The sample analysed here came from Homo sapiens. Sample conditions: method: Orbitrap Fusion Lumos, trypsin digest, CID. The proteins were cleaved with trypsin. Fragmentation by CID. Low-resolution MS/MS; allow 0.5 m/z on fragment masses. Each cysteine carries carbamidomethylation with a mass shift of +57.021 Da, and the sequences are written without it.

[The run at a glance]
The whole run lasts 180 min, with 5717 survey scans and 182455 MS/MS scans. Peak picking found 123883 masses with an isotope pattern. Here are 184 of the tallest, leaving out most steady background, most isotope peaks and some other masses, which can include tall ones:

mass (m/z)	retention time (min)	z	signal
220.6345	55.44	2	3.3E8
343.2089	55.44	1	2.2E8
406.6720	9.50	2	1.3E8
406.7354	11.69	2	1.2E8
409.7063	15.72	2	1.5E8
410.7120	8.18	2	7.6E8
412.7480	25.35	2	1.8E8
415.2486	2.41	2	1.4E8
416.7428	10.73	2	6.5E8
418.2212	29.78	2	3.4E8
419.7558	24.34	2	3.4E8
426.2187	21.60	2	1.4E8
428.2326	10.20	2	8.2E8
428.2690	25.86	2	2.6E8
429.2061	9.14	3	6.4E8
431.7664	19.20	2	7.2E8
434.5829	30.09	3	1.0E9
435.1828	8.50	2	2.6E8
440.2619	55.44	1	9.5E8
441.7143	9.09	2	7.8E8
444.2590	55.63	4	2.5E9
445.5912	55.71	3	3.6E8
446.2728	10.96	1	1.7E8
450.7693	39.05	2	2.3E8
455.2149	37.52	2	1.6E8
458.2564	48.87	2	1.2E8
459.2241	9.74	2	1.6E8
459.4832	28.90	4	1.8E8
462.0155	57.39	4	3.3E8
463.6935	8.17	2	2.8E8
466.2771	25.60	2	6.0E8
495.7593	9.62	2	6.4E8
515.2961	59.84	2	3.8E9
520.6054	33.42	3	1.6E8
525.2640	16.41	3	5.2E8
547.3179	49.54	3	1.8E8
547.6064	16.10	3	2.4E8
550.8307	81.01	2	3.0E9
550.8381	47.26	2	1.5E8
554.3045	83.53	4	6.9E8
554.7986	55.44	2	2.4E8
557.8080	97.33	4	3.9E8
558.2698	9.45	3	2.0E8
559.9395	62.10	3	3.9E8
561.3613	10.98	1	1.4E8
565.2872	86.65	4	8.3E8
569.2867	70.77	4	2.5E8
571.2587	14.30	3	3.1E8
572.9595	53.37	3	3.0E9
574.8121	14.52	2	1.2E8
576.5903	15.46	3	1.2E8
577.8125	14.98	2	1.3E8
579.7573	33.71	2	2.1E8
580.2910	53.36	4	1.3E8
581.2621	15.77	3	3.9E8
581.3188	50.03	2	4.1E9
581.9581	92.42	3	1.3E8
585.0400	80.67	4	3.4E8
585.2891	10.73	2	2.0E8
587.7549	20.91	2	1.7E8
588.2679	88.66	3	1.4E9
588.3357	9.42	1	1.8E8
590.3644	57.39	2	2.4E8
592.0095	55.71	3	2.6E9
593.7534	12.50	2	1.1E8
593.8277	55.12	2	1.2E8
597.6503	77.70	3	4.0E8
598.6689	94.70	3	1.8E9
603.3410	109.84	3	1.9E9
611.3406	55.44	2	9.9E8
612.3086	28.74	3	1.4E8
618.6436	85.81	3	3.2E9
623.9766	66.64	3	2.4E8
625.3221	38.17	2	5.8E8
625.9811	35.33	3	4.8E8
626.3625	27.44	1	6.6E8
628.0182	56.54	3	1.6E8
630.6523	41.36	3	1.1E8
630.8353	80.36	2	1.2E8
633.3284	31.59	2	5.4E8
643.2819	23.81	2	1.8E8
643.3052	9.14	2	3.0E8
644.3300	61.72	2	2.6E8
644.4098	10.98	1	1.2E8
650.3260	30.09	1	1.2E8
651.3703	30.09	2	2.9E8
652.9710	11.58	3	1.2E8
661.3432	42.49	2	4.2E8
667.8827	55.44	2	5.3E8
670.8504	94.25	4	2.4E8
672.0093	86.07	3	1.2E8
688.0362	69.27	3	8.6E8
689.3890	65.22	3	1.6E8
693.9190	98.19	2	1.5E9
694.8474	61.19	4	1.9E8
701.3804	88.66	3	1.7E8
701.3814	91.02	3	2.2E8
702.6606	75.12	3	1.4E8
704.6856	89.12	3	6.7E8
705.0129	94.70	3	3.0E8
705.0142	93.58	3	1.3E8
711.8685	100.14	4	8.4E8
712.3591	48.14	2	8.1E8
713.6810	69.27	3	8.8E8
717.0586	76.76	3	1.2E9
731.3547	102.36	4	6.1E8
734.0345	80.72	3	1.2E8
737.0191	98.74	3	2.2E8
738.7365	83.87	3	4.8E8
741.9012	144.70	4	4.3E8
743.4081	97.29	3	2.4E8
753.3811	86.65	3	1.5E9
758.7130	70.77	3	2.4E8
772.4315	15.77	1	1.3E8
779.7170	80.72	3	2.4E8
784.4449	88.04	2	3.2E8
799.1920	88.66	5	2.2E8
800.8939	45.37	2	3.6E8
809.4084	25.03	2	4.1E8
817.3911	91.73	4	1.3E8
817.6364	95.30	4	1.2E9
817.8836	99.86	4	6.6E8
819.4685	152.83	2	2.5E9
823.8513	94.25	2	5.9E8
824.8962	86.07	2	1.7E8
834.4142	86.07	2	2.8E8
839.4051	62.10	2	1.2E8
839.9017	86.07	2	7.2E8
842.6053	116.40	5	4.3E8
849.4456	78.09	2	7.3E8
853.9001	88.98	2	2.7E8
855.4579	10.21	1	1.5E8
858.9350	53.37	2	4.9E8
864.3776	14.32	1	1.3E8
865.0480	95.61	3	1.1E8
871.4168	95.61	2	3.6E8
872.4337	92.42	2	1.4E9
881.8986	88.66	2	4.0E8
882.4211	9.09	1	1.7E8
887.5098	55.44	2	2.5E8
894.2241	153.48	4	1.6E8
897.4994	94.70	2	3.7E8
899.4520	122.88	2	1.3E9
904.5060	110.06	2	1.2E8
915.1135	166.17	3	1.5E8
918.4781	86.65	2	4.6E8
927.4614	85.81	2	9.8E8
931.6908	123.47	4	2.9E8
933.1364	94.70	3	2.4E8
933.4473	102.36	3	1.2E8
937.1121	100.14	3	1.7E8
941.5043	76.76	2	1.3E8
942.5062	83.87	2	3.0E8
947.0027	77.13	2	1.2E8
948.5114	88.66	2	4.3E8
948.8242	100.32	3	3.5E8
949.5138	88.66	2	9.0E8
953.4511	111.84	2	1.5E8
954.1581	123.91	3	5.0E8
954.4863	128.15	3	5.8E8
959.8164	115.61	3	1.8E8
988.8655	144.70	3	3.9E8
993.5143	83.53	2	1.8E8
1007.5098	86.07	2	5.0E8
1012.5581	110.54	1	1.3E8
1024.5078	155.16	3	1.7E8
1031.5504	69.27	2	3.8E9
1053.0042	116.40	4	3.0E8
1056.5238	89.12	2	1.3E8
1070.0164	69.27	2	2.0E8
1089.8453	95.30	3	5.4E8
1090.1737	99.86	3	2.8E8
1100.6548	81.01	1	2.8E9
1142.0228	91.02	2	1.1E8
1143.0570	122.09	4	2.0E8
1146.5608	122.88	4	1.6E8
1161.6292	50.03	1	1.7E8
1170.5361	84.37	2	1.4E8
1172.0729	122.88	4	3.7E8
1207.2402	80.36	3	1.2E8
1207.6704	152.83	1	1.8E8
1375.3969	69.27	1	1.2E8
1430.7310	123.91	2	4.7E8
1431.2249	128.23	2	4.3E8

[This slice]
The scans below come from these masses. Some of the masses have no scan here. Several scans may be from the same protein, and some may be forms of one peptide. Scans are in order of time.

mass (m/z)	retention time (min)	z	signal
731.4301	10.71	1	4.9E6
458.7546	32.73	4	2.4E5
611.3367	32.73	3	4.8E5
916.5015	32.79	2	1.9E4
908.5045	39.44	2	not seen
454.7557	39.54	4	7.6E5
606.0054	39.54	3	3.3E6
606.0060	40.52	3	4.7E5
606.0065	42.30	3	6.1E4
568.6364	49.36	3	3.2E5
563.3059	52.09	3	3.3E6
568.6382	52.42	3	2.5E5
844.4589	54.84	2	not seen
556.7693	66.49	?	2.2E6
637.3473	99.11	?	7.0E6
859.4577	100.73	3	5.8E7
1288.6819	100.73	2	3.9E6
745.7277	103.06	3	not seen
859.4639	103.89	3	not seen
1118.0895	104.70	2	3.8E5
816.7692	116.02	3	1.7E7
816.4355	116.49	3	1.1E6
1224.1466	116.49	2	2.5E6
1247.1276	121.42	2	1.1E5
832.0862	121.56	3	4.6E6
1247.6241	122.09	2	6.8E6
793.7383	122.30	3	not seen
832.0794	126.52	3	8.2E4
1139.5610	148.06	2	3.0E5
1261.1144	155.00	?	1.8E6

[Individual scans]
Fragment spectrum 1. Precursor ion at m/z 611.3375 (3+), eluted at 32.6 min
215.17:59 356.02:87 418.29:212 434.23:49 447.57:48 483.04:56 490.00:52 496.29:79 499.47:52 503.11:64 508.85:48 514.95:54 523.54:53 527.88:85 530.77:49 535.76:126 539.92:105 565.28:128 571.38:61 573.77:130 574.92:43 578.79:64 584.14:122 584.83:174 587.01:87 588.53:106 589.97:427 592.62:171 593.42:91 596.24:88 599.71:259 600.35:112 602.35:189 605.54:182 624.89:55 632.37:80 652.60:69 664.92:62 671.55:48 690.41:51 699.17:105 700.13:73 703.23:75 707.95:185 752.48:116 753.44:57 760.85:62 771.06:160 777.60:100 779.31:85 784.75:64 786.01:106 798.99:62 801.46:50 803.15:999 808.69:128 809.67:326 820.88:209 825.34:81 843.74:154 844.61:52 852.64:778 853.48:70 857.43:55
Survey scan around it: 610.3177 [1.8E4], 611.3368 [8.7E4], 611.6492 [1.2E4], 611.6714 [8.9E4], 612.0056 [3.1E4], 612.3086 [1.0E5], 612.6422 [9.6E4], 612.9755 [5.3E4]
Interpreted peaks: 418.29 -> y(4)+; 535.76 -> y(15)+++; 605.54 -> precursor-H2O+++; 624.89 -> y(12)++; 632.37 -> y(6)+; 707.95 -> b(13)++; 752.48 -> y(14)++; 779.31 -> y(7)+; 803.15 -> y(15)++; 843.74 -> b(16)++ or y(16)-H2O++; 852.64 -> y(16)++
Leading candidate: KVTVRPGESVM(+15.99)VN(+0.98)ISAK (0.98)

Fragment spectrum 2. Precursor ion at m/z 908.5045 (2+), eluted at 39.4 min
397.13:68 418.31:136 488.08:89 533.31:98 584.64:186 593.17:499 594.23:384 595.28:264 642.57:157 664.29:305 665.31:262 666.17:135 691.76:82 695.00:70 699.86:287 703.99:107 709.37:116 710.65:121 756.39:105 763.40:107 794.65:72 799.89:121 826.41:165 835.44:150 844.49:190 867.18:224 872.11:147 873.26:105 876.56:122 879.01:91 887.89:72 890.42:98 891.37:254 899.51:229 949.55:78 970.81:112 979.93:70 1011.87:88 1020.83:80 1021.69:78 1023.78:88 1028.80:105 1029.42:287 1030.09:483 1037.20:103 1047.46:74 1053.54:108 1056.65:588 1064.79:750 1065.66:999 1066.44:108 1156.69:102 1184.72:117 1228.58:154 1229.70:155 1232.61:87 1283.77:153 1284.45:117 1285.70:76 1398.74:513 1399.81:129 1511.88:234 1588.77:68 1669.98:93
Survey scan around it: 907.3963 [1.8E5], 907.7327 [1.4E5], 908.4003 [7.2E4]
Interpreted peaks: 418.31 -> y(4)+; 533.31 -> y(5)+; 593.17 -> b(11)++; 642.57 -> b(12)++; 695.00 -> y(13)++; 763.40 -> y(7)+; 844.49 -> y(8)-H2O+ or y(16)++; 899.51 -> precursor-H2O++; 949.55 -> y(9)+; 1053.54 -> b(10)+; 1156.69 -> a(11)+; 1184.72 -> b(11)+; 1232.61 -> y(12)+; 1283.77 -> b(12)+; 1398.74 -> b(13)+; 1399.81 -> b(13)+ isotope; 1511.88 -> b(14)+; 1588.77 -> y(15)+; 1669.98 -> b(16)+
Leading candidate: KVTVRPGESVMVN(+0.98)ISAK (0.99)

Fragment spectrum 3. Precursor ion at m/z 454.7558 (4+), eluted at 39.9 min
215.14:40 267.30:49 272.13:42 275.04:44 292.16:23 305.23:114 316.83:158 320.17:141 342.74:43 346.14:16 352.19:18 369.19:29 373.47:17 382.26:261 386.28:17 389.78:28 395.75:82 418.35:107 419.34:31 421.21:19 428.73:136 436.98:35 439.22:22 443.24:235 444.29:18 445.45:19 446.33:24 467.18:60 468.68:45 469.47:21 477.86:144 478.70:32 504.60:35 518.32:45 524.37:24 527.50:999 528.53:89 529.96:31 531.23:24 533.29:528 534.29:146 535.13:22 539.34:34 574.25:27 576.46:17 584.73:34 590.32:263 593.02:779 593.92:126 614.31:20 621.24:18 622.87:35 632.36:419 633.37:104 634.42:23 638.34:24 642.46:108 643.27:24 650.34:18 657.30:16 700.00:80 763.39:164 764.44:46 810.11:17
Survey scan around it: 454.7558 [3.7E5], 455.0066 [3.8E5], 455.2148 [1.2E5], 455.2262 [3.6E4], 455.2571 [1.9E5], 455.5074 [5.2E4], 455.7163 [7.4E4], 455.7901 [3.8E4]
The same neutral mass as scan 2, in a different charge state and at about the same time. Shared peaks include scan 2's b(11)++, b(12)++, y(4)+, y(5)+ and y(7)+.
Interpreted peaks: 305.23 -> y(3)+; 316.83 -> y(6)++; 382.26 -> y(7)++; 395.75 -> b(11)+++; 418.35 -> y(4)+; 419.34 -> y(4)+ isotope; 428.73 -> b(12)+++; 477.86 -> b(9)++; 527.50 -> b(10)++; 533.29 -> y(5)+; 534.29 -> y(5)+ isotope; 593.02 -> b(11)++; 632.36 -> y(6)+; 633.37 -> y(6)+ isotope; 642.46 -> b(12)++; 700.00 -> b(13)++; 763.39 -> y(7)+; 764.44 -> y(7)+ isotope
Leading candidate: KVTVRPGESVMVN(+0.98)ISAK (0.99)

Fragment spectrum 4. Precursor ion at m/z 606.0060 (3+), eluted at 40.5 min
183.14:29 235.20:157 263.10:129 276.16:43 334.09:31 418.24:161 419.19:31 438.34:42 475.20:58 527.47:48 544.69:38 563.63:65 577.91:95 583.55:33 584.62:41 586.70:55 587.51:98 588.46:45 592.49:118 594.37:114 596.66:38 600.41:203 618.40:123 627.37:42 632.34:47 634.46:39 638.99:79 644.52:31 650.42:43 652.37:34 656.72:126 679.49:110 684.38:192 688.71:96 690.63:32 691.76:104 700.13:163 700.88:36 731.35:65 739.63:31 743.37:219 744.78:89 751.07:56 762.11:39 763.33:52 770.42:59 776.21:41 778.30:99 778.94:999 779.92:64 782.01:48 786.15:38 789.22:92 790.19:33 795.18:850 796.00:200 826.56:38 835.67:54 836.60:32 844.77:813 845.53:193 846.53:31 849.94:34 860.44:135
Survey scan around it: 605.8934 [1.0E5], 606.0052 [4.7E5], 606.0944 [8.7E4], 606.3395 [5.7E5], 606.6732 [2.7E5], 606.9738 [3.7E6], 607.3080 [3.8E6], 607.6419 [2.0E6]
Same neutral mass as scan 3, in a different charge state. Recurring here: scan 3's b(10)++, b(13)++, y(4)+, y(6)+ and y(7)+.
Interpreted peaks: 418.24 -> y(4)+; 419.19 -> y(4)+ isotope; 527.47 -> b(10)++; 632.34 -> y(6)+; 700.13 -> b(13)++; 744.78 -> y(14)++; 763.33 -> y(7)+; 795.18 -> y(15)++; 844.77 -> y(16)++
Leading candidate: KVTVRPGESVMVN(+0.98)ISAK (0.98)

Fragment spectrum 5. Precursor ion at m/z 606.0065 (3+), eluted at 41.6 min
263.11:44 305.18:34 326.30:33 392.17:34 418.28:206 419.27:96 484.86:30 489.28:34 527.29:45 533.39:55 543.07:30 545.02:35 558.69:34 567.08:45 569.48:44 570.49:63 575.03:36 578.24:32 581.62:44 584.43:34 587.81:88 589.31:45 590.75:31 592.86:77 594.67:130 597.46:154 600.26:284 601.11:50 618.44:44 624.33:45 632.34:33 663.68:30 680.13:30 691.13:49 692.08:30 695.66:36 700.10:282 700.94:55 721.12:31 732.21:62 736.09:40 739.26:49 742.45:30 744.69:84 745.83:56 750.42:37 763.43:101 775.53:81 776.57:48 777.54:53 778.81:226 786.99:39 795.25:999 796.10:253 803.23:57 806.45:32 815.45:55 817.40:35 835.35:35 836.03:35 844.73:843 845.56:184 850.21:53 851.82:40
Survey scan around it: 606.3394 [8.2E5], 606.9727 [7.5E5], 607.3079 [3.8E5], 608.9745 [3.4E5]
Same precursor as scan 4. Shared peaks include scan 4's b(13)++, y(4)+, y(6)+, y(7)+, y(14)++, y(15)++ and y(16)++.
Interpreted peaks: 305.18 -> y(3)+; 418.28 -> y(4)+; 533.39 -> y(5)+; 584.43 -> b(5)+; 600.26 -> precursor-H2O+++; 632.34 -> y(6)+; 700.10 -> b(13)++; 744.69 -> y(14)++; 763.43 -> y(7)+; 795.25 -> y(15)++; 844.73 -> y(16)++
Leading candidate: KVTVRPGESVMVN(+0.98)ISAK (0.99)

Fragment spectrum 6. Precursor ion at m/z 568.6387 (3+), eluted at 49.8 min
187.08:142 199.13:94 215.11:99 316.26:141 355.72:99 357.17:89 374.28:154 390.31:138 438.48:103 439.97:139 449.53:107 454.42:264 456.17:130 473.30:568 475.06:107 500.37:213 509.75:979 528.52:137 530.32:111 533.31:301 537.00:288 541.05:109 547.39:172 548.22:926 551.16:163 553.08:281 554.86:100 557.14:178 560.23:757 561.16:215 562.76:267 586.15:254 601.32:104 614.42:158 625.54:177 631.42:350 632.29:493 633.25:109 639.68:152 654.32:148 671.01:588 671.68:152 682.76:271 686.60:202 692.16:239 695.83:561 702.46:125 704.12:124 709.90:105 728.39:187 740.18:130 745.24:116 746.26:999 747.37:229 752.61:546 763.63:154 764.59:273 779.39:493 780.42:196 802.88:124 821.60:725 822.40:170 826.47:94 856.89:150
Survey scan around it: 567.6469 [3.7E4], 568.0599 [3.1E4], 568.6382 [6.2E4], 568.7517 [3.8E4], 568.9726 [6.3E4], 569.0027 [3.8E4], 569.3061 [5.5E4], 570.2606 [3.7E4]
Compared with scan 1, this peptide measures about 128.10 Da lighter. The peaks in common include that scan's y(6)+, y(7)+, y(14)++ and y(15)++.
Interpreted peaks: 439.97 -> y(8)++; 456.17 -> b(4)+; 533.31 -> y(5)+; 537.00 -> b(10)++; 548.22 -> y(10)++; 562.76 -> precursor-H2O+++; 632.29 -> y(6)+; 633.25 -> y(6)+ isotope; 752.61 -> y(14)++; 779.39 -> y(7)+; 780.42 -> y(7)+ isotope; 802.88 -> y(15)++; 826.47 -> b(8)+
Leading candidate: VTVRPGESVM(+15.99)VN(+0.98)ISAK (0.90)

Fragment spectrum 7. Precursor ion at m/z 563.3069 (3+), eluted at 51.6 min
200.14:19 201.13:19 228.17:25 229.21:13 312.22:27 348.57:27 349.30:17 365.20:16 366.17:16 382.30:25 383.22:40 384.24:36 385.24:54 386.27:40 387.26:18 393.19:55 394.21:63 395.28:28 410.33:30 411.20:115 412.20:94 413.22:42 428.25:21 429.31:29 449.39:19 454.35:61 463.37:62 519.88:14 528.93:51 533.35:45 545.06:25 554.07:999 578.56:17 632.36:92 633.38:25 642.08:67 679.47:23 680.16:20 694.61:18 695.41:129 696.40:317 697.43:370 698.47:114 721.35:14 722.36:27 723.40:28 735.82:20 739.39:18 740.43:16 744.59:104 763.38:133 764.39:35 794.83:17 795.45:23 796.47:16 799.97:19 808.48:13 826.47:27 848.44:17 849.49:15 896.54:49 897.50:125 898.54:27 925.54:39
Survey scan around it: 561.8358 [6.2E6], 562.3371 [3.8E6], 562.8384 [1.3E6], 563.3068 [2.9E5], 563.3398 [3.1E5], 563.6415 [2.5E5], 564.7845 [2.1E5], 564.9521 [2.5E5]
Against scan 6, this peptide measures about 16.00 Da lighter. The peaks in common include that scan's b(8)+, y(5)+ and y(6)+. Shifted by that mass, divided by the ion's charge: that scan's b(10)++ to 528.93, y(7)+ to 763.38, y(14)++ to 744.59.
Interpreted peaks: 463.37 -> b(9)++; 528.93 -> b(10)++; 533.35 -> y(5)+; 632.36 -> y(6)+; 633.38 -> y(6)+ isotope; 722.36 -> b(7)-NH3+; 744.59 -> y(14)++; 763.38 -> y(7)+; 764.39 -> y(7)+ isotope; 826.47 -> b(8)+; 897.50 -> a(9)+; 925.54 -> b(9)+
Leading candidate: VTVRPGESVMVN(+0.98)ISAK (0.95)

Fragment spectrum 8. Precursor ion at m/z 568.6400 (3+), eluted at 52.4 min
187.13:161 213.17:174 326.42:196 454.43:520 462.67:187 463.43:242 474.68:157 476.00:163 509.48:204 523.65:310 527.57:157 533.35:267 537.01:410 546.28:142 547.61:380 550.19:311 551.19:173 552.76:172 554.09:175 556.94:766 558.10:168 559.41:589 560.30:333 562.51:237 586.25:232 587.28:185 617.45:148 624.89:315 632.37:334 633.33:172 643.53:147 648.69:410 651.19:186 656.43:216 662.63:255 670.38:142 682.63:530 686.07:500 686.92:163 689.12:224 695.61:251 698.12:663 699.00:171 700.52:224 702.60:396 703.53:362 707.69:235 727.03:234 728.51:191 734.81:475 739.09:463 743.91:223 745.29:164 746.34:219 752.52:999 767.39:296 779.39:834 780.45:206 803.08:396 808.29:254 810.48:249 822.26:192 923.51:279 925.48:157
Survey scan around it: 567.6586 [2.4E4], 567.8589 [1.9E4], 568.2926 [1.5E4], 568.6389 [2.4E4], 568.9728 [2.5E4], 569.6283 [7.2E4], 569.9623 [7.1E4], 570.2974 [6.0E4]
Same precursor as scan 6, but 3 min later. Shared peaks include scan 6's b(10)++, y(5)+, y(6)+, y(7)+, y(14)++ and y(15)++.
Interpreted peaks: 463.43 -> b(9)++; 533.35 -> y(5)+; 537.01 -> b(10)++; 547.61 -> y(10)++; 586.25 -> b(11)++; 624.89 -> y(12)++; 632.37 -> y(6)+; 633.33 -> y(6)+ isotope; 700.52 -> b(13)++; 752.52 -> y(14)++; 779.39 -> y(7)+; 780.45 -> y(7)+ isotope; 803.08 -> y(15)++; 925.48 -> b(9)+
Leading candidate: VTVRPGESVM(+15.99)VN(+0.98)ISAK (0.95)

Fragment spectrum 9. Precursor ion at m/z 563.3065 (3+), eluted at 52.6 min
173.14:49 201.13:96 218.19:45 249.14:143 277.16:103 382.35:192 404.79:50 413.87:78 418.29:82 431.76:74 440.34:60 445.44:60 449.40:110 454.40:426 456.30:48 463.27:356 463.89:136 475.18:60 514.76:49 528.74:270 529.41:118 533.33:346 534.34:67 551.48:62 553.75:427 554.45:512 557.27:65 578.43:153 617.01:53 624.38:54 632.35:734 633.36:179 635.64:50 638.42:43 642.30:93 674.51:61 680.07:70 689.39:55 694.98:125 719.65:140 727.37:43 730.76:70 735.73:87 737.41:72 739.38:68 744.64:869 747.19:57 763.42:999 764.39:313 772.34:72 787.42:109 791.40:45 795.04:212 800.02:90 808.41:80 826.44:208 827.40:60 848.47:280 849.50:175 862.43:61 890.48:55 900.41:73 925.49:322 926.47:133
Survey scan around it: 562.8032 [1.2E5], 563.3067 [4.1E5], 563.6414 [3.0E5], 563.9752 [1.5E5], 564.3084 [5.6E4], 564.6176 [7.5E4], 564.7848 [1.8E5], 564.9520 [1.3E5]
The same precursor as scan 7. The peaks in common include that scan's b(8)+, b(9)+, b(9)++, b(10)++, y(5)+, y(6)+, y(7)+ and y(14)++.
Interpreted peaks: 173.14 -> a(2)+; 201.13 -> b(2)+; 218.19 -> y(2)+; 277.16 -> b(5)++; 382.35 -> y(7)++; 413.87 -> b(8)++; 418.29 -> y(4)+; 431.76 -> y(8)++; 454.40 -> b(9)-H2O++; 456.30 -> b(4)+; 463.27 -> b(9)++; 475.18 -> y(9)++; 528.74 -> b(10)++; 533.33 -> y(5)+; 534.34 -> y(5)+ isotope; 578.43 -> b(11)++; 617.01 -> y(12)++; 632.35 -> y(6)+; 633.36 -> y(6)+ isotope; 694.98 -> y(13)++; 739.38 -> b(7)+; 744.64 -> y(14)++; 763.42 -> y(7)+; 764.39 -> y(7)+ isotope; 795.04 -> y(15)++; 808.41 -> b(8)-H2O+; 826.44 -> b(8)+; 827.40 -> b(8)+ isotope; 862.43 -> y(8)+; 925.49 -> b(9)+; 926.47 -> b(9)+ isotope
Leading candidate: VTVRPGESVMVN(+0.98)ISAK (0.99)

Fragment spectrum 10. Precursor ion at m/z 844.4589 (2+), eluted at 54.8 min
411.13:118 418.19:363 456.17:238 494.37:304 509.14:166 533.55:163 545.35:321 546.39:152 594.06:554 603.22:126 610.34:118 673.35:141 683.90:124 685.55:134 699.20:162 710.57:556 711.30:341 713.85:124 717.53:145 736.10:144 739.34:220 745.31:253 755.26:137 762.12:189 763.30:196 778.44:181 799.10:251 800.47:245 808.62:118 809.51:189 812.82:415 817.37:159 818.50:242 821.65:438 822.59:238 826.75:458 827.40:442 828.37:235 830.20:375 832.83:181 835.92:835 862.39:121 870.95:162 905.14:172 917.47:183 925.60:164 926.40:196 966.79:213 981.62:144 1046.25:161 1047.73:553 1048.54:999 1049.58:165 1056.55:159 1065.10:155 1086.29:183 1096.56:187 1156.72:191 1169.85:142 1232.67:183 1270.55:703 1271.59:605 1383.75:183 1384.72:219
The same neutral mass as scan 9, in a different charge state, but 2 min later. Shared peaks include that scan's b(4)+, b(7)+, b(9)+, y(4)+, y(7)+ and y(8)+.
Interpreted peaks: 418.19 -> y(4)+; 456.17 -> b(4)+; 610.34 -> b(6)+; 739.34 -> b(7)+; 745.31 -> y(7)-H2O+; 763.30 -> y(7)+; 862.39 -> y(8)+; 925.60 -> b(9)+; 1056.55 -> b(10)+; 1232.67 -> y(12)+; 1270.55 -> b(12)+; 1271.59 -> b(12)+ isotope; 1383.75 -> b(13)+
Leading candidate: VTVRPGESVMVN(+0.98)ISAK (0.98)

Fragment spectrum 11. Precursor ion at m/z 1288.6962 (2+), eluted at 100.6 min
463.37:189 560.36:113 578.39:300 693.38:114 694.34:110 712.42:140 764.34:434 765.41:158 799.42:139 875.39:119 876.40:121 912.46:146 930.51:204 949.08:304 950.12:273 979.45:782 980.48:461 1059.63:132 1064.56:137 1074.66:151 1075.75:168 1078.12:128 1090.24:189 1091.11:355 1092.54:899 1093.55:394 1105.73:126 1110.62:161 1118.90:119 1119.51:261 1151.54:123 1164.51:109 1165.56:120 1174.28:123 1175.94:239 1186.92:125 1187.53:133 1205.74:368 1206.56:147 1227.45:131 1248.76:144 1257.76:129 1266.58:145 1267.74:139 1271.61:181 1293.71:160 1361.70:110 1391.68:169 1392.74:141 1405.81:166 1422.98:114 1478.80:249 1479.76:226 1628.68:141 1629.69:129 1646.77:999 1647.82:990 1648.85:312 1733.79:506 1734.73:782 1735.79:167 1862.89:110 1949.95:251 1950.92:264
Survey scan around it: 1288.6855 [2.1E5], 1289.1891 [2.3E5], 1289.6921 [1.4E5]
Interpreted peaks: 463.37 -> y(4)+; 560.36 -> y(5)-H2O+; 578.39 -> y(5)+; 693.38 -> y(6)+; 764.34 -> y(7)+; 765.41 -> y(7)+ isotope; 875.39 -> y(8)-NH3+; 912.46 -> b(9)-H2O+; 930.51 -> b(9)+; 979.45 -> y(9)+; 980.48 -> y(9)+ isotope; 1075.75 -> y(21)++; 1092.54 -> y(10)+; 1093.55 -> y(10)+ isotope; 1119.51 -> y(22)++; 1187.53 -> y(11)-H2O+; 1205.74 -> y(11)+; 1206.56 -> y(11)+ isotope; 1391.68 -> y(13)+; 1392.74 -> y(13)+ isotope; 1478.80 -> y(14)+; 1479.76 -> y(14)+ isotope; 1646.77 -> y(16)+; 1647.82 -> y(16)+ isotope; 1733.79 -> y(17)+; 1862.89 -> y(18)+; 1949.95 -> y(19)+; 1950.92 -> y(19)+ isotope
Leading candidate: LLISSLSESPASVSILSQADN(+0.98)TSKK (0.95)

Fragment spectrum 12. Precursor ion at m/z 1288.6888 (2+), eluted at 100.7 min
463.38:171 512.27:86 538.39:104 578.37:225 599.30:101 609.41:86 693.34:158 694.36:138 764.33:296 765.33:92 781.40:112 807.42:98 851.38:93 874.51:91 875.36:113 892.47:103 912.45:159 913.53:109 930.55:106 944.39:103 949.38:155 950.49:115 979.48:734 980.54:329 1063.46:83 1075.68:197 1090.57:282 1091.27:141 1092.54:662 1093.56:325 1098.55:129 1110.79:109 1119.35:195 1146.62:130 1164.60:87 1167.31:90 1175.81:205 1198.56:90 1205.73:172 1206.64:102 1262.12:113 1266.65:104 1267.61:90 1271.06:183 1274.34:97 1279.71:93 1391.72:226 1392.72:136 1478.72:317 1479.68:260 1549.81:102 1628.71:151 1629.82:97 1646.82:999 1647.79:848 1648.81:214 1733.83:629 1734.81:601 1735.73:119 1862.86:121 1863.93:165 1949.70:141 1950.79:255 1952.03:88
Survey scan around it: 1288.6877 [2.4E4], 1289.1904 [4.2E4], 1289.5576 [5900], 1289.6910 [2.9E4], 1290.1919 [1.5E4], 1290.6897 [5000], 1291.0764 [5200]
Same precursor as scan 11 and at about the same time. The peaks in common include that scan's y(11)+, y(13)+, y(14)+, y(16)+, y(17)+, y(18)+, y(21)++ and y(22)++.
Interpreted peaks: 463.38 -> y(4)+; 578.37 -> y(5)+; 609.41 -> b(6)-H2O+; 693.34 -> y(6)+; 764.33 -> y(7)+; 765.33 -> y(7)+ isotope; 874.51 -> y(8)-H2O+; 875.36 -> y(8)-NH3+; 892.47 -> y(8)+; 912.45 -> b(9)-H2O+; 913.53 -> b(9)-H2O+ isotope; 930.55 -> b(9)+; 979.48 -> y(9)+; 980.54 -> y(9)+ isotope; 1075.68 -> y(21)++; 1092.54 -> y(10)+; 1093.56 -> y(10)+ isotope; 1098.55 -> b(11)+; 1119.35 -> y(22)++; 1175.81 -> y(23)++; 1205.73 -> y(11)+; 1206.64 -> y(11)+ isotope; 1266.65 -> b(13)-H2O+; 1267.61 -> b(13)-H2O+ isotope; 1279.71 -> precursor-H2O++; 1391.72 -> y(13)+; 1392.72 -> y(13)+ isotope; 1478.72 -> y(14)+; 1479.68 -> y(14)+ isotope; 1549.81 -> y(15)+; 1646.82 -> y(16)+; 1647.79 -> y(16)+ isotope; 1733.83 -> y(17)+; 1734.81 -> y(17)+ isotope; 1862.86 -> y(18)+; 1863.93 -> y(18)+ isotope
Leading candidate: LLISSLSESPASVSILSQADN(+0.98)TSKK (0.95)

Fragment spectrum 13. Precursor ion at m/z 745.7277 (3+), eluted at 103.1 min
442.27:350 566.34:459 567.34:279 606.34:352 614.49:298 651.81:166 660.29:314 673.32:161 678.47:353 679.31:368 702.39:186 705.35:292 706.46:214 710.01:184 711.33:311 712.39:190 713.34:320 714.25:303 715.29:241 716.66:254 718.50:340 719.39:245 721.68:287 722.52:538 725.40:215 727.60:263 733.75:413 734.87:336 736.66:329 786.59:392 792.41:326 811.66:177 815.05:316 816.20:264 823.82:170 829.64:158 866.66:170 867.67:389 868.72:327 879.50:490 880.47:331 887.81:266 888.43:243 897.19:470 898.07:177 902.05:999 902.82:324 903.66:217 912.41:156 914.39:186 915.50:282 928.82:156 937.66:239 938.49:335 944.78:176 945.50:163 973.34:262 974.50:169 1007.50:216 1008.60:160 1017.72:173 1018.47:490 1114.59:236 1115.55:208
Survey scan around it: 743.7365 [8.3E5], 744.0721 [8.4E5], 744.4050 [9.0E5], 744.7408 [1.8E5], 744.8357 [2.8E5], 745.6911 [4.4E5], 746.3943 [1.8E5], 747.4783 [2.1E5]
Interpreted peaks: 442.27 -> b(4)+; 606.34 -> y(6)+; 614.49 -> b(11)++; 660.29 -> y(13)++; 678.47 -> b(12)++; 702.39 -> b(6)+; 705.35 -> y(7)+; 710.01 -> y(14)++; 792.41 -> y(8)+; 815.05 -> b(15)++; 879.50 -> y(9)+; 880.47 -> y(9)+ isotope; 897.19 -> y(17)++; 915.50 -> b(8)+; 1007.50 -> y(10)+; 1008.60 -> y(10)+ isotope; 1017.72 -> y(19)++; 1114.59 -> b(10)+; 1115.55 -> b(10)+ isotope
Leading candidate: VTLQPYNVAQLQSSVDLSGSK isolated at M+1 (0.90)

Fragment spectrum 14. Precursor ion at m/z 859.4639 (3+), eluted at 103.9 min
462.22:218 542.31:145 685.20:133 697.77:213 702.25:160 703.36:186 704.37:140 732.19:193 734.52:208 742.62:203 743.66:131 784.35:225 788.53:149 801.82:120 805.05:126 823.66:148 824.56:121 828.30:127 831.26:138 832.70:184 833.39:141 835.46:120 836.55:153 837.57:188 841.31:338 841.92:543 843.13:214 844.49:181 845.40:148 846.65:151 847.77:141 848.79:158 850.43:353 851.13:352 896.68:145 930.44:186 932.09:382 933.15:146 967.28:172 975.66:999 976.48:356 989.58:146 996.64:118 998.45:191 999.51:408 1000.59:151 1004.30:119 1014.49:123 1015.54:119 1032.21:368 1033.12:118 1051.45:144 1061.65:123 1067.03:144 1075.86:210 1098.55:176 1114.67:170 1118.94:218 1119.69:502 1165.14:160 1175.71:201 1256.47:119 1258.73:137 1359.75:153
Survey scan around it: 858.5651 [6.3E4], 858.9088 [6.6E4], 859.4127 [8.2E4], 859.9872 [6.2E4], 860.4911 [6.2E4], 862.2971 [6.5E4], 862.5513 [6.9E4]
Interpreted peaks: 784.35 -> y(23)+++; 930.44 -> b(9)+; 932.09 -> y(18)++; 975.66 -> y(19)++; 1032.21 -> y(20)++; 1075.86 -> y(21)++; 1098.55 -> b(11)+; 1118.94 -> y(22)++; 1175.71 -> y(23)++
Leading candidate: LLISSLSESPASVSILSQ(+0.98)ADNTSKK (0.50) or LLISSLSESPASVSILSQADN(+0.98)TSKK (0.30)

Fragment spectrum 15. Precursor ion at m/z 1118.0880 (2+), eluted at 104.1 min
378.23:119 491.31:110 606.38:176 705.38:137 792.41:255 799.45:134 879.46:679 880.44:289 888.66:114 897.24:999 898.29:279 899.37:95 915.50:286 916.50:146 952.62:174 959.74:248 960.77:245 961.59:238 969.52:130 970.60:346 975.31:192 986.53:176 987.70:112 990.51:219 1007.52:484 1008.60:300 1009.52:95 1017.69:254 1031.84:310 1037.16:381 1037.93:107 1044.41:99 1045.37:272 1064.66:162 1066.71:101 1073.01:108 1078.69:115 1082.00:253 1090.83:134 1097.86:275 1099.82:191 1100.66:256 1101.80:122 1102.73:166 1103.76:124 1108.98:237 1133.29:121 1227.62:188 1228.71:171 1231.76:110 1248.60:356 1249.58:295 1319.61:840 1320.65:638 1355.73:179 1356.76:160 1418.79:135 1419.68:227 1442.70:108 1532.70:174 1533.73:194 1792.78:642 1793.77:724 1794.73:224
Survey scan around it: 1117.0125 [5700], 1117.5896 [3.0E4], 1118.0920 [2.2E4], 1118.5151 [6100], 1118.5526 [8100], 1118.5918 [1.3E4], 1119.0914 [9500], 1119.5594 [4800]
Interpreted peaks: 378.23 -> y(4)+; 491.31 -> y(5)+; 606.38 -> y(6)+; 705.38 -> y(7)+; 792.41 -> y(8)+; 799.45 -> b(7)-NH3+; 879.46 -> y(9)+; 880.44 -> y(9)+ isotope; 897.24 -> y(17)++; 915.50 -> b(8)+; 916.50 -> b(8)+ isotope; 969.52 -> b(9)-NH3+; 986.53 -> b(9)+; 987.70 -> b(9)+ isotope; 990.51 -> y(10)-NH3+; 1007.52 -> y(10)+; 1008.60 -> y(10)+ isotope; 1017.69 -> y(19)++; 1227.62 -> b(11)+; 1228.71 -> b(11)+ isotope; 1248.60 -> y(12)+; 1249.58 -> y(12)+ isotope; 1319.61 -> y(13)+; 1320.65 -> y(13)+ isotope; 1355.73 -> b(12)+; 1356.76 -> b(12)+ isotope; 1418.79 -> y(14)+; 1442.70 -> b(13)+; 1532.70 -> y(15)+; 1533.73 -> y(15)+ isotope; 1792.78 -> y(17)+; 1793.77 -> y(17)+ isotope
Leading candidate: VTLQPYNVAQLQSSVDLSGSK isolated at M+1 (0.90)

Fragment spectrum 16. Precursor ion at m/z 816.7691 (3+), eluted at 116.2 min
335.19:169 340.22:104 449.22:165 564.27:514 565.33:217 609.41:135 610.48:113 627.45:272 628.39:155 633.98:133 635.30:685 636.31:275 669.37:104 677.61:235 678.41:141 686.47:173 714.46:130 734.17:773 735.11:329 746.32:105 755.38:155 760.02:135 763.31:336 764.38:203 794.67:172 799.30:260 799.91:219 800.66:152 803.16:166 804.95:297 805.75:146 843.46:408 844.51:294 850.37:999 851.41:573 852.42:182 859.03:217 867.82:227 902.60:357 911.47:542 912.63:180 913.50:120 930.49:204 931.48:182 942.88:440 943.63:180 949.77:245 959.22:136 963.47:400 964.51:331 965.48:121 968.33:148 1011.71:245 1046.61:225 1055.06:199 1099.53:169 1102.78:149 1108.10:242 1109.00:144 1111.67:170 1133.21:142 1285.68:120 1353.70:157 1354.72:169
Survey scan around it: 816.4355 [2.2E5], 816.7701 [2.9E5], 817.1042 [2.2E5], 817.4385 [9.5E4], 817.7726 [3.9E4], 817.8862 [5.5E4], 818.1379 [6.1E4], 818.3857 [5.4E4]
Interpreted peaks: 335.19 -> y(3)+; 340.22 -> b(3)+; 449.22 -> y(4)+; 564.27 -> y(5)+; 565.33 -> y(5)+ isotope; 609.41 -> b(6)-H2O+; 627.45 -> b(6)+; 633.98 -> b(13)-H2O++; 635.30 -> y(6)+; 636.31 -> y(6)+ isotope; 677.61 -> b(14)-H2O++; 686.47 -> b(14)++ or a(7)+; 714.46 -> b(7)+; 734.17 -> b(15)-H2O++; 746.32 -> y(7)-H2O+; 760.02 -> y(15)++; 764.38 -> y(7)+; 843.46 -> b(8)+; 851.41 -> y(8)+; 852.42 -> y(8)+ isotope; 867.82 -> y(17)++; 902.60 -> y(18)-H2O++ or a(9)+; 911.47 -> y(18)++; 930.49 -> b(9)+; 942.88 -> b(19)++; 964.51 -> y(9)+; 965.48 -> y(9)+ isotope; 968.33 -> y(19)++; 1011.71 -> y(20)++; 1055.06 -> y(21)++; 1108.10 -> b(22)++; 1111.67 -> y(22)++; 1353.70 -> b(14)-H2O+
Leading candidate: LLISSLSESPASVSILSQ(+0.98)ADNTSK (0.30)

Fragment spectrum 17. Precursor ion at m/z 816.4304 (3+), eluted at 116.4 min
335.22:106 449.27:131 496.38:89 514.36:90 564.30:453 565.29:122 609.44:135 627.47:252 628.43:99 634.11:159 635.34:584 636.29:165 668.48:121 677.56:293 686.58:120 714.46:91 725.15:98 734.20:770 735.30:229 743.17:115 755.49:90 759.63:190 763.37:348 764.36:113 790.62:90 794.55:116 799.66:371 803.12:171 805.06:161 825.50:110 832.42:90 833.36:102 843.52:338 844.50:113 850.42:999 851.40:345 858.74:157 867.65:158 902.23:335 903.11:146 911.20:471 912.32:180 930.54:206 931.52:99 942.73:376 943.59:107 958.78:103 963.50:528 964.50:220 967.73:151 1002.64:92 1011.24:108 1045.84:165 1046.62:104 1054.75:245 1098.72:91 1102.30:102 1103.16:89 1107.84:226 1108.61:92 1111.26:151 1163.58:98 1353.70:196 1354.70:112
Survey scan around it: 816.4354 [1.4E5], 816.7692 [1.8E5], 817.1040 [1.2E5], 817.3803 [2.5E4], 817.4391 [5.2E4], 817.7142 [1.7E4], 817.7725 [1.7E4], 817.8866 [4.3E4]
Against scan 12, the neutral mass is about 129.09 Da lighter. The peaks in common include that scan's b(9)+. Moved by the same mass: scan 12's y(5)+ to 449.27 (y(4)+ here), y(6)+ to 564.30 (y(5)+ here), y(7)+ to 635.34 (y(6)+ here), y(8)+ to 763.37 (y(7)+ here), y(9)+ to 850.42 (y(8)+ here).
Interpreted peaks: 335.22 -> y(3)+; 449.27 -> y(4)+; 496.38 -> b(5)-H2O+; 514.36 -> b(5)+; 564.30 -> y(5)+; 565.29 -> y(5)+ isotope; 609.44 -> b(6)-H2O+; 627.47 -> b(6)+; 628.43 -> b(6)+ isotope; 634.11 -> b(13)-H2O++; 635.34 -> y(6)+; 636.29 -> y(6)+ isotope; 677.56 -> b(14)-H2O++; 686.58 -> b(14)++; 714.46 -> b(7)+; 734.20 -> b(15)-H2O++; 743.17 -> b(15)++; 759.63 -> y(15)++; 763.37 -> y(7)+; 764.36 -> y(7)+ isotope; 790.62 -> b(16)-H2O++; 799.66 -> b(16)++; 803.12 -> y(16)++; 825.50 -> b(8)-H2O+; 832.42 -> y(8)-H2O+; 833.36 -> y(8)-NH3+; 843.52 -> b(8)+; 844.50 -> b(8)+ isotope; 850.42 -> y(8)+; 851.40 -> y(8)+ isotope; 867.65 -> y(17)++; 911.20 -> y(18)++; 930.54 -> b(9)+; 931.52 -> b(9)+ isotope; 942.73 -> b(19)++; 963.50 -> y(9)+; 964.50 -> y(9)+ isotope; 967.73 -> y(19)++; 1011.24 -> y(20)++; 1054.75 -> y(21)++; 1098.72 -> b(11)+ or b(22)-H2O++; 1107.84 -> b(22)++; 1111.26 -> y(22)++; 1163.58 -> y(11)+
Leading candidate: LLISSLSESPASVSILSQADNTSK (0.90)

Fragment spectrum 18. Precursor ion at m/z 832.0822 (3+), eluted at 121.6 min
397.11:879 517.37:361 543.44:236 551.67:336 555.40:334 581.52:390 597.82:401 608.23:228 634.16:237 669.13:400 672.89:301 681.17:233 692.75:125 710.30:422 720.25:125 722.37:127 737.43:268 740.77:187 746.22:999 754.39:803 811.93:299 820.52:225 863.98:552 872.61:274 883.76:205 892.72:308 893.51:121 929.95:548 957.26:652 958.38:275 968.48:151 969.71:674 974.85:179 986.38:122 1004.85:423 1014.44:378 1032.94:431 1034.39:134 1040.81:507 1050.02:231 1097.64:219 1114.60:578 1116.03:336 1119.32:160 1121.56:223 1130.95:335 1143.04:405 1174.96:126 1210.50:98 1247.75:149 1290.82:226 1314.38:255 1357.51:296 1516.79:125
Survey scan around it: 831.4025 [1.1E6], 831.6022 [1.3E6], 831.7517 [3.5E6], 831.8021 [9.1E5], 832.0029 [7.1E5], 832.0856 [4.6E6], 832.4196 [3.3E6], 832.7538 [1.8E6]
Interpreted peaks: 397.11 -> y(3)+; 581.52 -> y(5)+; 634.16 -> b(11)++; 811.93 -> b(14)++; 872.61 -> y(7)+; 957.26 -> b(16)++; 968.48 -> y(16)++ or y(8)-H2O+; 986.38 -> y(8)+; 1014.44 -> b(17)++; 1032.94 -> y(17)++; 1097.64 -> y(9)-NH3+; 1114.60 -> y(9)+; 1130.95 -> b(19)++; 1174.96 -> b(20)++
Leading candidate: N(+0.98)TGREEFLTAFLQNYQLAYSK (0.75)

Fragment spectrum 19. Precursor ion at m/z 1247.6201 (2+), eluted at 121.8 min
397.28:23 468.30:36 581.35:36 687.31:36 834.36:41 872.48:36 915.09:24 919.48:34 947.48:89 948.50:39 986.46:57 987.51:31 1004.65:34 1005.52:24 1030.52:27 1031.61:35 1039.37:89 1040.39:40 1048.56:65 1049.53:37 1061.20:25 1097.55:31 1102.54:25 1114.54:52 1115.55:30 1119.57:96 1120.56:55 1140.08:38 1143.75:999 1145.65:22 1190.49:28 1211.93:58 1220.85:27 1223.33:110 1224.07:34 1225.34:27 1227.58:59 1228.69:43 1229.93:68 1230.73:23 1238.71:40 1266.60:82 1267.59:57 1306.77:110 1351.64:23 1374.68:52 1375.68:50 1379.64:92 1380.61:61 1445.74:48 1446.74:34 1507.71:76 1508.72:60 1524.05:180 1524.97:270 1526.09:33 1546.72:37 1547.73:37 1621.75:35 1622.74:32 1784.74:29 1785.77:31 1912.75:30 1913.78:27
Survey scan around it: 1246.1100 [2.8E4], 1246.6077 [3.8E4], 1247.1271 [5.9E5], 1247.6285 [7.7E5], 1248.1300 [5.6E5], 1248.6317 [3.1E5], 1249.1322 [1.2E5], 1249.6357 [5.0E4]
Interpreted peaks: 397.28 -> y(3)+; 468.30 -> y(4)+; 581.35 -> y(5)+; 687.31 -> b(6)+; 834.36 -> b(7)+; 872.48 -> y(7)+; 919.48 -> a(8)+; 947.48 -> b(8)+; 948.50 -> b(8)+ isotope; 986.46 -> y(8)+; 987.51 -> y(8)+ isotope; 1030.52 -> b(9)-H2O+; 1031.61 -> b(9)-NH3+; 1048.56 -> b(9)+; 1049.53 -> b(9)+ isotope; 1097.55 -> y(9)-H2O+; 1102.54 -> b(10)-NH3+; 1115.55 -> y(9)+; 1119.57 -> b(10)+; 1120.56 -> b(10)+ isotope; 1140.08 -> y(19)++; 1266.60 -> b(11)+; 1267.59 -> b(11)+ isotope; 1351.64 -> a(12)+; 1379.64 -> b(12)+; 1380.61 -> b(12)+ isotope; 1508.72 -> b(13)+; 1622.74 -> b(14)+
Leading candidate: NTGREEFLTAFLQ(+0.98)NYQLAYSK (0.50) or NTGREEFLTAFLQN(+0.98)YQLAYSK (0.40)

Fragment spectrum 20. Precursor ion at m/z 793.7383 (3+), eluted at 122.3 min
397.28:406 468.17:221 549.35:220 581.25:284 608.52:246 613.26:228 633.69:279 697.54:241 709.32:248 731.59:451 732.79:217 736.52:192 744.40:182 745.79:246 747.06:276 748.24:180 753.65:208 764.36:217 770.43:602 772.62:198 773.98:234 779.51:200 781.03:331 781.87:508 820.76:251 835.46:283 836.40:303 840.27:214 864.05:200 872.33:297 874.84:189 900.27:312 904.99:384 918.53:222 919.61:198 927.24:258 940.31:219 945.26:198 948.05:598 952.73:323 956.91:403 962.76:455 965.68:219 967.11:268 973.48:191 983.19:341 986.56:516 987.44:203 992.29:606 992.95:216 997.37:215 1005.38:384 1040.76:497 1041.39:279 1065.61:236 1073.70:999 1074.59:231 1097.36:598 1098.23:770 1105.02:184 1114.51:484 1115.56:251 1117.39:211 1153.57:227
Interpreted peaks: 397.28 -> y(3)+; 468.17 -> y(4)+; 581.25 -> y(5)+; 697.54 -> b(12)++; 709.32 -> y(6)+; 773.98 -> y(13)++; 836.40 -> b(14)++; 872.33 -> y(7)+; 900.27 -> b(15)++; 956.91 -> b(16)++; 986.56 -> y(8)+; 992.29 -> b(17)++; 1005.38 -> b(9)+; 1073.70 -> b(18)++; 1114.51 -> y(9)+; 1115.56 -> y(9)+ isotope; 1117.39 -> b(19)++
Leading candidate: TGREEFLTAFLQNYQLAYSK (0.99)

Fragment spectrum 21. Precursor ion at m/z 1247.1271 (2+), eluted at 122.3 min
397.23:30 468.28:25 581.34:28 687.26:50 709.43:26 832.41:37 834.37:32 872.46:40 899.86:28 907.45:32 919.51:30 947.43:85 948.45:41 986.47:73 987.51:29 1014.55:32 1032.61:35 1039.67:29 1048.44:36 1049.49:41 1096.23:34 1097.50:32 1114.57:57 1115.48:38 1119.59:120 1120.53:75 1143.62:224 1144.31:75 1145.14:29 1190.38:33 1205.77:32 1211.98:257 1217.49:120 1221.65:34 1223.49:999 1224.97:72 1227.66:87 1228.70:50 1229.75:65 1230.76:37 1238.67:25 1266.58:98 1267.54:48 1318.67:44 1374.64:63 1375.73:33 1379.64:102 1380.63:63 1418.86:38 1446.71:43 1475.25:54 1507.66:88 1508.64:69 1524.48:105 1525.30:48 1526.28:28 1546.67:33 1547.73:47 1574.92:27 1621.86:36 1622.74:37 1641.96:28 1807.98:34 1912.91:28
Relative to scan 20, this peptide measures about 114.05 Da heavier. The peaks in common include scan 20's y(3)+, y(4)+, y(5)+, y(6)+, y(7)+, y(8)+ and y(9)+. Shifted by that mass: scan 20's b(9)+ to 1119.59 (b(10)+ here).
Interpreted peaks: 397.23 -> y(3)+; 468.28 -> y(4)+; 581.34 -> y(5)+; 687.26 -> b(6)+; 709.43 -> y(6)+; 834.37 -> b(7)+; 872.46 -> y(7)+; 919.51 -> a(8)+; 947.43 -> b(8)+; 948.45 -> b(8)+ isotope; 986.47 -> y(8)+; 987.51 -> y(8)+ isotope; 1048.44 -> b(9)+; 1097.50 -> y(9)-NH3+; 1114.57 -> y(9)+; 1115.48 -> y(9)+ isotope; 1119.59 -> b(10)+; 1120.53 -> b(10)+ isotope; 1227.66 -> y(10)+; 1228.70 -> y(10)+ isotope; 1266.58 -> b(11)+; 1267.54 -> b(11)+ isotope; 1374.64 -> y(11)+; 1375.73 -> y(11)+ isotope; 1379.64 -> b(12)+; 1380.63 -> b(12)+ isotope; 1507.66 -> b(13)+; 1508.64 -> b(13)+ isotope; 1546.67 -> y(13)+; 1621.86 -> b(14)+; 1622.74 -> b(14)+ isotope; 1641.96 -> y(14)-H2O+; 1912.91 -> b(16)+
Leading candidate: NTGREEFLTAFLQNYQLAYSK (0.99)

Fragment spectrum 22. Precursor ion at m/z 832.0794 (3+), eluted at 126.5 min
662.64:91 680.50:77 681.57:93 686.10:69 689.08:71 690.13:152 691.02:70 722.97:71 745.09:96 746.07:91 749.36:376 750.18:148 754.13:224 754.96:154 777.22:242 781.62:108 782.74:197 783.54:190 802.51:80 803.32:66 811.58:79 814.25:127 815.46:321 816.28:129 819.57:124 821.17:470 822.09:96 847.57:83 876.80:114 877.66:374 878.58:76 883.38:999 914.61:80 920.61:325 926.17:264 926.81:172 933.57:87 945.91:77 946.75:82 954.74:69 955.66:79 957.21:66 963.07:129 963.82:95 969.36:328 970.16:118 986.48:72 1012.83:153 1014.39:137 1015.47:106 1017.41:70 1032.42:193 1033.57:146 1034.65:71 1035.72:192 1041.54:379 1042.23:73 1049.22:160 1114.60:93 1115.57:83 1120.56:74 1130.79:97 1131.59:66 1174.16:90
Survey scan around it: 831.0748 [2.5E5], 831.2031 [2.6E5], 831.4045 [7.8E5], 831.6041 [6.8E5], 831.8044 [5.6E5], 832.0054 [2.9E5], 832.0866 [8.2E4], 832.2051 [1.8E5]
Against scan 20, this peptide measures about 115.02 Da heavier. Recurring here: scan 20's y(8)+ and y(9)+. Moved by the same mass: scan 20's b(9)+ to 1120.56 (b(10)+ here).
Interpreted peaks: 986.48 -> y(8)+; 1114.60 -> y(9)+; 1120.56 -> b(10)+
Leading candidate: N(+0.98)TGREEFLTAFLQNYQLAYSK (0.75) or NTGREEFLTAFLQ(+0.98)NYQLAYSK (0.05)

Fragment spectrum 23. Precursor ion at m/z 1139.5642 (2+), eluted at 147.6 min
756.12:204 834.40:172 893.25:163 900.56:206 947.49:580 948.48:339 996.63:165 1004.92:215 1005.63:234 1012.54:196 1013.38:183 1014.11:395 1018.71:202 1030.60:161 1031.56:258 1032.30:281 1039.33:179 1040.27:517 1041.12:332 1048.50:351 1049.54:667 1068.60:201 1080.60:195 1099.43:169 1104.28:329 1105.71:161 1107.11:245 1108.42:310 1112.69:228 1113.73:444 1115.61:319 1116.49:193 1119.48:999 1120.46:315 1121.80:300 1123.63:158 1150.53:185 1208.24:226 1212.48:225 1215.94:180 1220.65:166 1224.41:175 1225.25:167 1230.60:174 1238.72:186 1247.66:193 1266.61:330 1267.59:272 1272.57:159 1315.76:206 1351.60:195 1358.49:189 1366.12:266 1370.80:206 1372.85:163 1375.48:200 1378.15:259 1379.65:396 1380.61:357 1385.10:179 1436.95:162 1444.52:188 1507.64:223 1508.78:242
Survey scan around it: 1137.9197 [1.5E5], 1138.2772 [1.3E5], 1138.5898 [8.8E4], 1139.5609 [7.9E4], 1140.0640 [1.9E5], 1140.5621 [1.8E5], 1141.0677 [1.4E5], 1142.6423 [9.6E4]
Against scan 21, this peptide measures about 215.13 Da lighter. The peaks in common include that scan's b(7)+, b(8)+, b(9)+, b(10)+, b(11)+ and b(12)+. Moved by the same mass: that scan's y(10)+ to 1012.54 (y(8)+ here).
Interpreted peaks: 834.40 -> b(7)+; 947.49 -> b(8)+; 948.48 -> b(8)+ isotope; 1012.54 -> y(8)+; 1048.50 -> b(9)+; 1119.48 -> b(10)+; 1120.46 -> b(10)+ isotope; 1230.60 -> y(10)+; 1266.61 -> b(11)+; 1267.59 -> b(11)+ isotope; 1379.65 -> b(12)+; 1380.61 -> b(12)+ isotope
Leading candidate: NTGREEFLTAFLQNYQLAY (0.99)

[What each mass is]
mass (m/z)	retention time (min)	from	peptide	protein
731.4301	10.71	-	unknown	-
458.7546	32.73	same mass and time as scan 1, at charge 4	KVTVRPGESVM(+15.99)VN(+0.98)ISAK	FCGBP
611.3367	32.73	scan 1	KVTVRPGESVM(+15.99)VN(+0.98)ISAK	FCGBP
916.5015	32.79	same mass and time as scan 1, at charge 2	KVTVRPGESVM(+15.99)VN(+0.98)ISAK	FCGBP
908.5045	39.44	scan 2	KVTVRPGESVMVN(+0.98)ISAK	FCGBP
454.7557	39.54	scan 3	KVTVRPGESVMVN(+0.98)ISAK	FCGBP
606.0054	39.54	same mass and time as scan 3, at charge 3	KVTVRPGESVMVN(+0.98)ISAK	FCGBP
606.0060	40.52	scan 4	KVTVRPGESVMVN(+0.98)ISAK	FCGBP
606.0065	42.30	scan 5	KVTVRPGESVMVN(+0.98)ISAK	FCGBP
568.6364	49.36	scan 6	VTVRPGESVM(+15.99)VN(+0.98)ISAK	FCGBP
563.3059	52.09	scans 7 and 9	VTVRPGESVMVN(+0.98)ISAK	FCGBP
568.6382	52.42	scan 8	VTVRPGESVM(+15.99)VN(+0.98)ISAK	FCGBP
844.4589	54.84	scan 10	VTVRPGESVMVN(+0.98)ISAK	FCGBP
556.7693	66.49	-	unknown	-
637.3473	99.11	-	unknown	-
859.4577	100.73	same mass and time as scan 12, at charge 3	LLISSLSESPASVSILSQADN(+0.98)TSKK	FCGBP
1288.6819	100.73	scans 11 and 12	LLISSLSESPASVSILSQADN(+0.98)TSKK	FCGBP
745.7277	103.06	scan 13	VTLQPYNVAQLQSSVDLSGSK isolated at M+1	FCGBP
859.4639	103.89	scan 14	LLISSLSESPASVSILSQ(+0.98)ADNTSKK (only a guess)	FCGBP, if the peptide is right
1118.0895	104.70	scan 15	VTLQPYNVAQLQSSVDLSGSK isolated at M+1	FCGBP
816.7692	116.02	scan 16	LLISSLSESPASVSILSQ(+0.98)ADNTSK (only a guess)	FCGBP, if the peptide is right
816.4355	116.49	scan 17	LLISSLSESPASVSILSQADNTSK	FCGBP
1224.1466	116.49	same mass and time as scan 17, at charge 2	LLISSLSESPASVSILSQADNTSK	FCGBP
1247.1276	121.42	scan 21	NTGREEFLTAFLQNYQLAYSK	FCGBP
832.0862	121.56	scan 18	N(+0.98)TGREEFLTAFLQNYQLAYSK (uncertain)	FCGBP, if the peptide is right
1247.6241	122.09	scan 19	NTGREEFLTAFLQ(+0.98)NYQLAYSK (site uncertain)	FCGBP
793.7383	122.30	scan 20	TGREEFLTAFLQNYQLAYSK	FCGBP
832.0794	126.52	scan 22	N(+0.98)TGREEFLTAFLQNYQLAYSK (uncertain)	FCGBP, if the peptide is right
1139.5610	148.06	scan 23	NTGREEFLTAFLQNYQLAY	FCGBP
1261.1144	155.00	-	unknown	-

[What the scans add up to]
- Scans 1, 2, 3, 4, 5, 6, 7, 8, 9, 10, 11, 12, 13, 15, 17, 19, 20, 21 and 23: 8 peptides of IgGFc-binding protein (FCGBP, Q9Y6R7). These scans cover residues 30-50, 55-95 and 193-213 of its 5405 residues. Scans 14, 16, 18 and 22 may belong here too.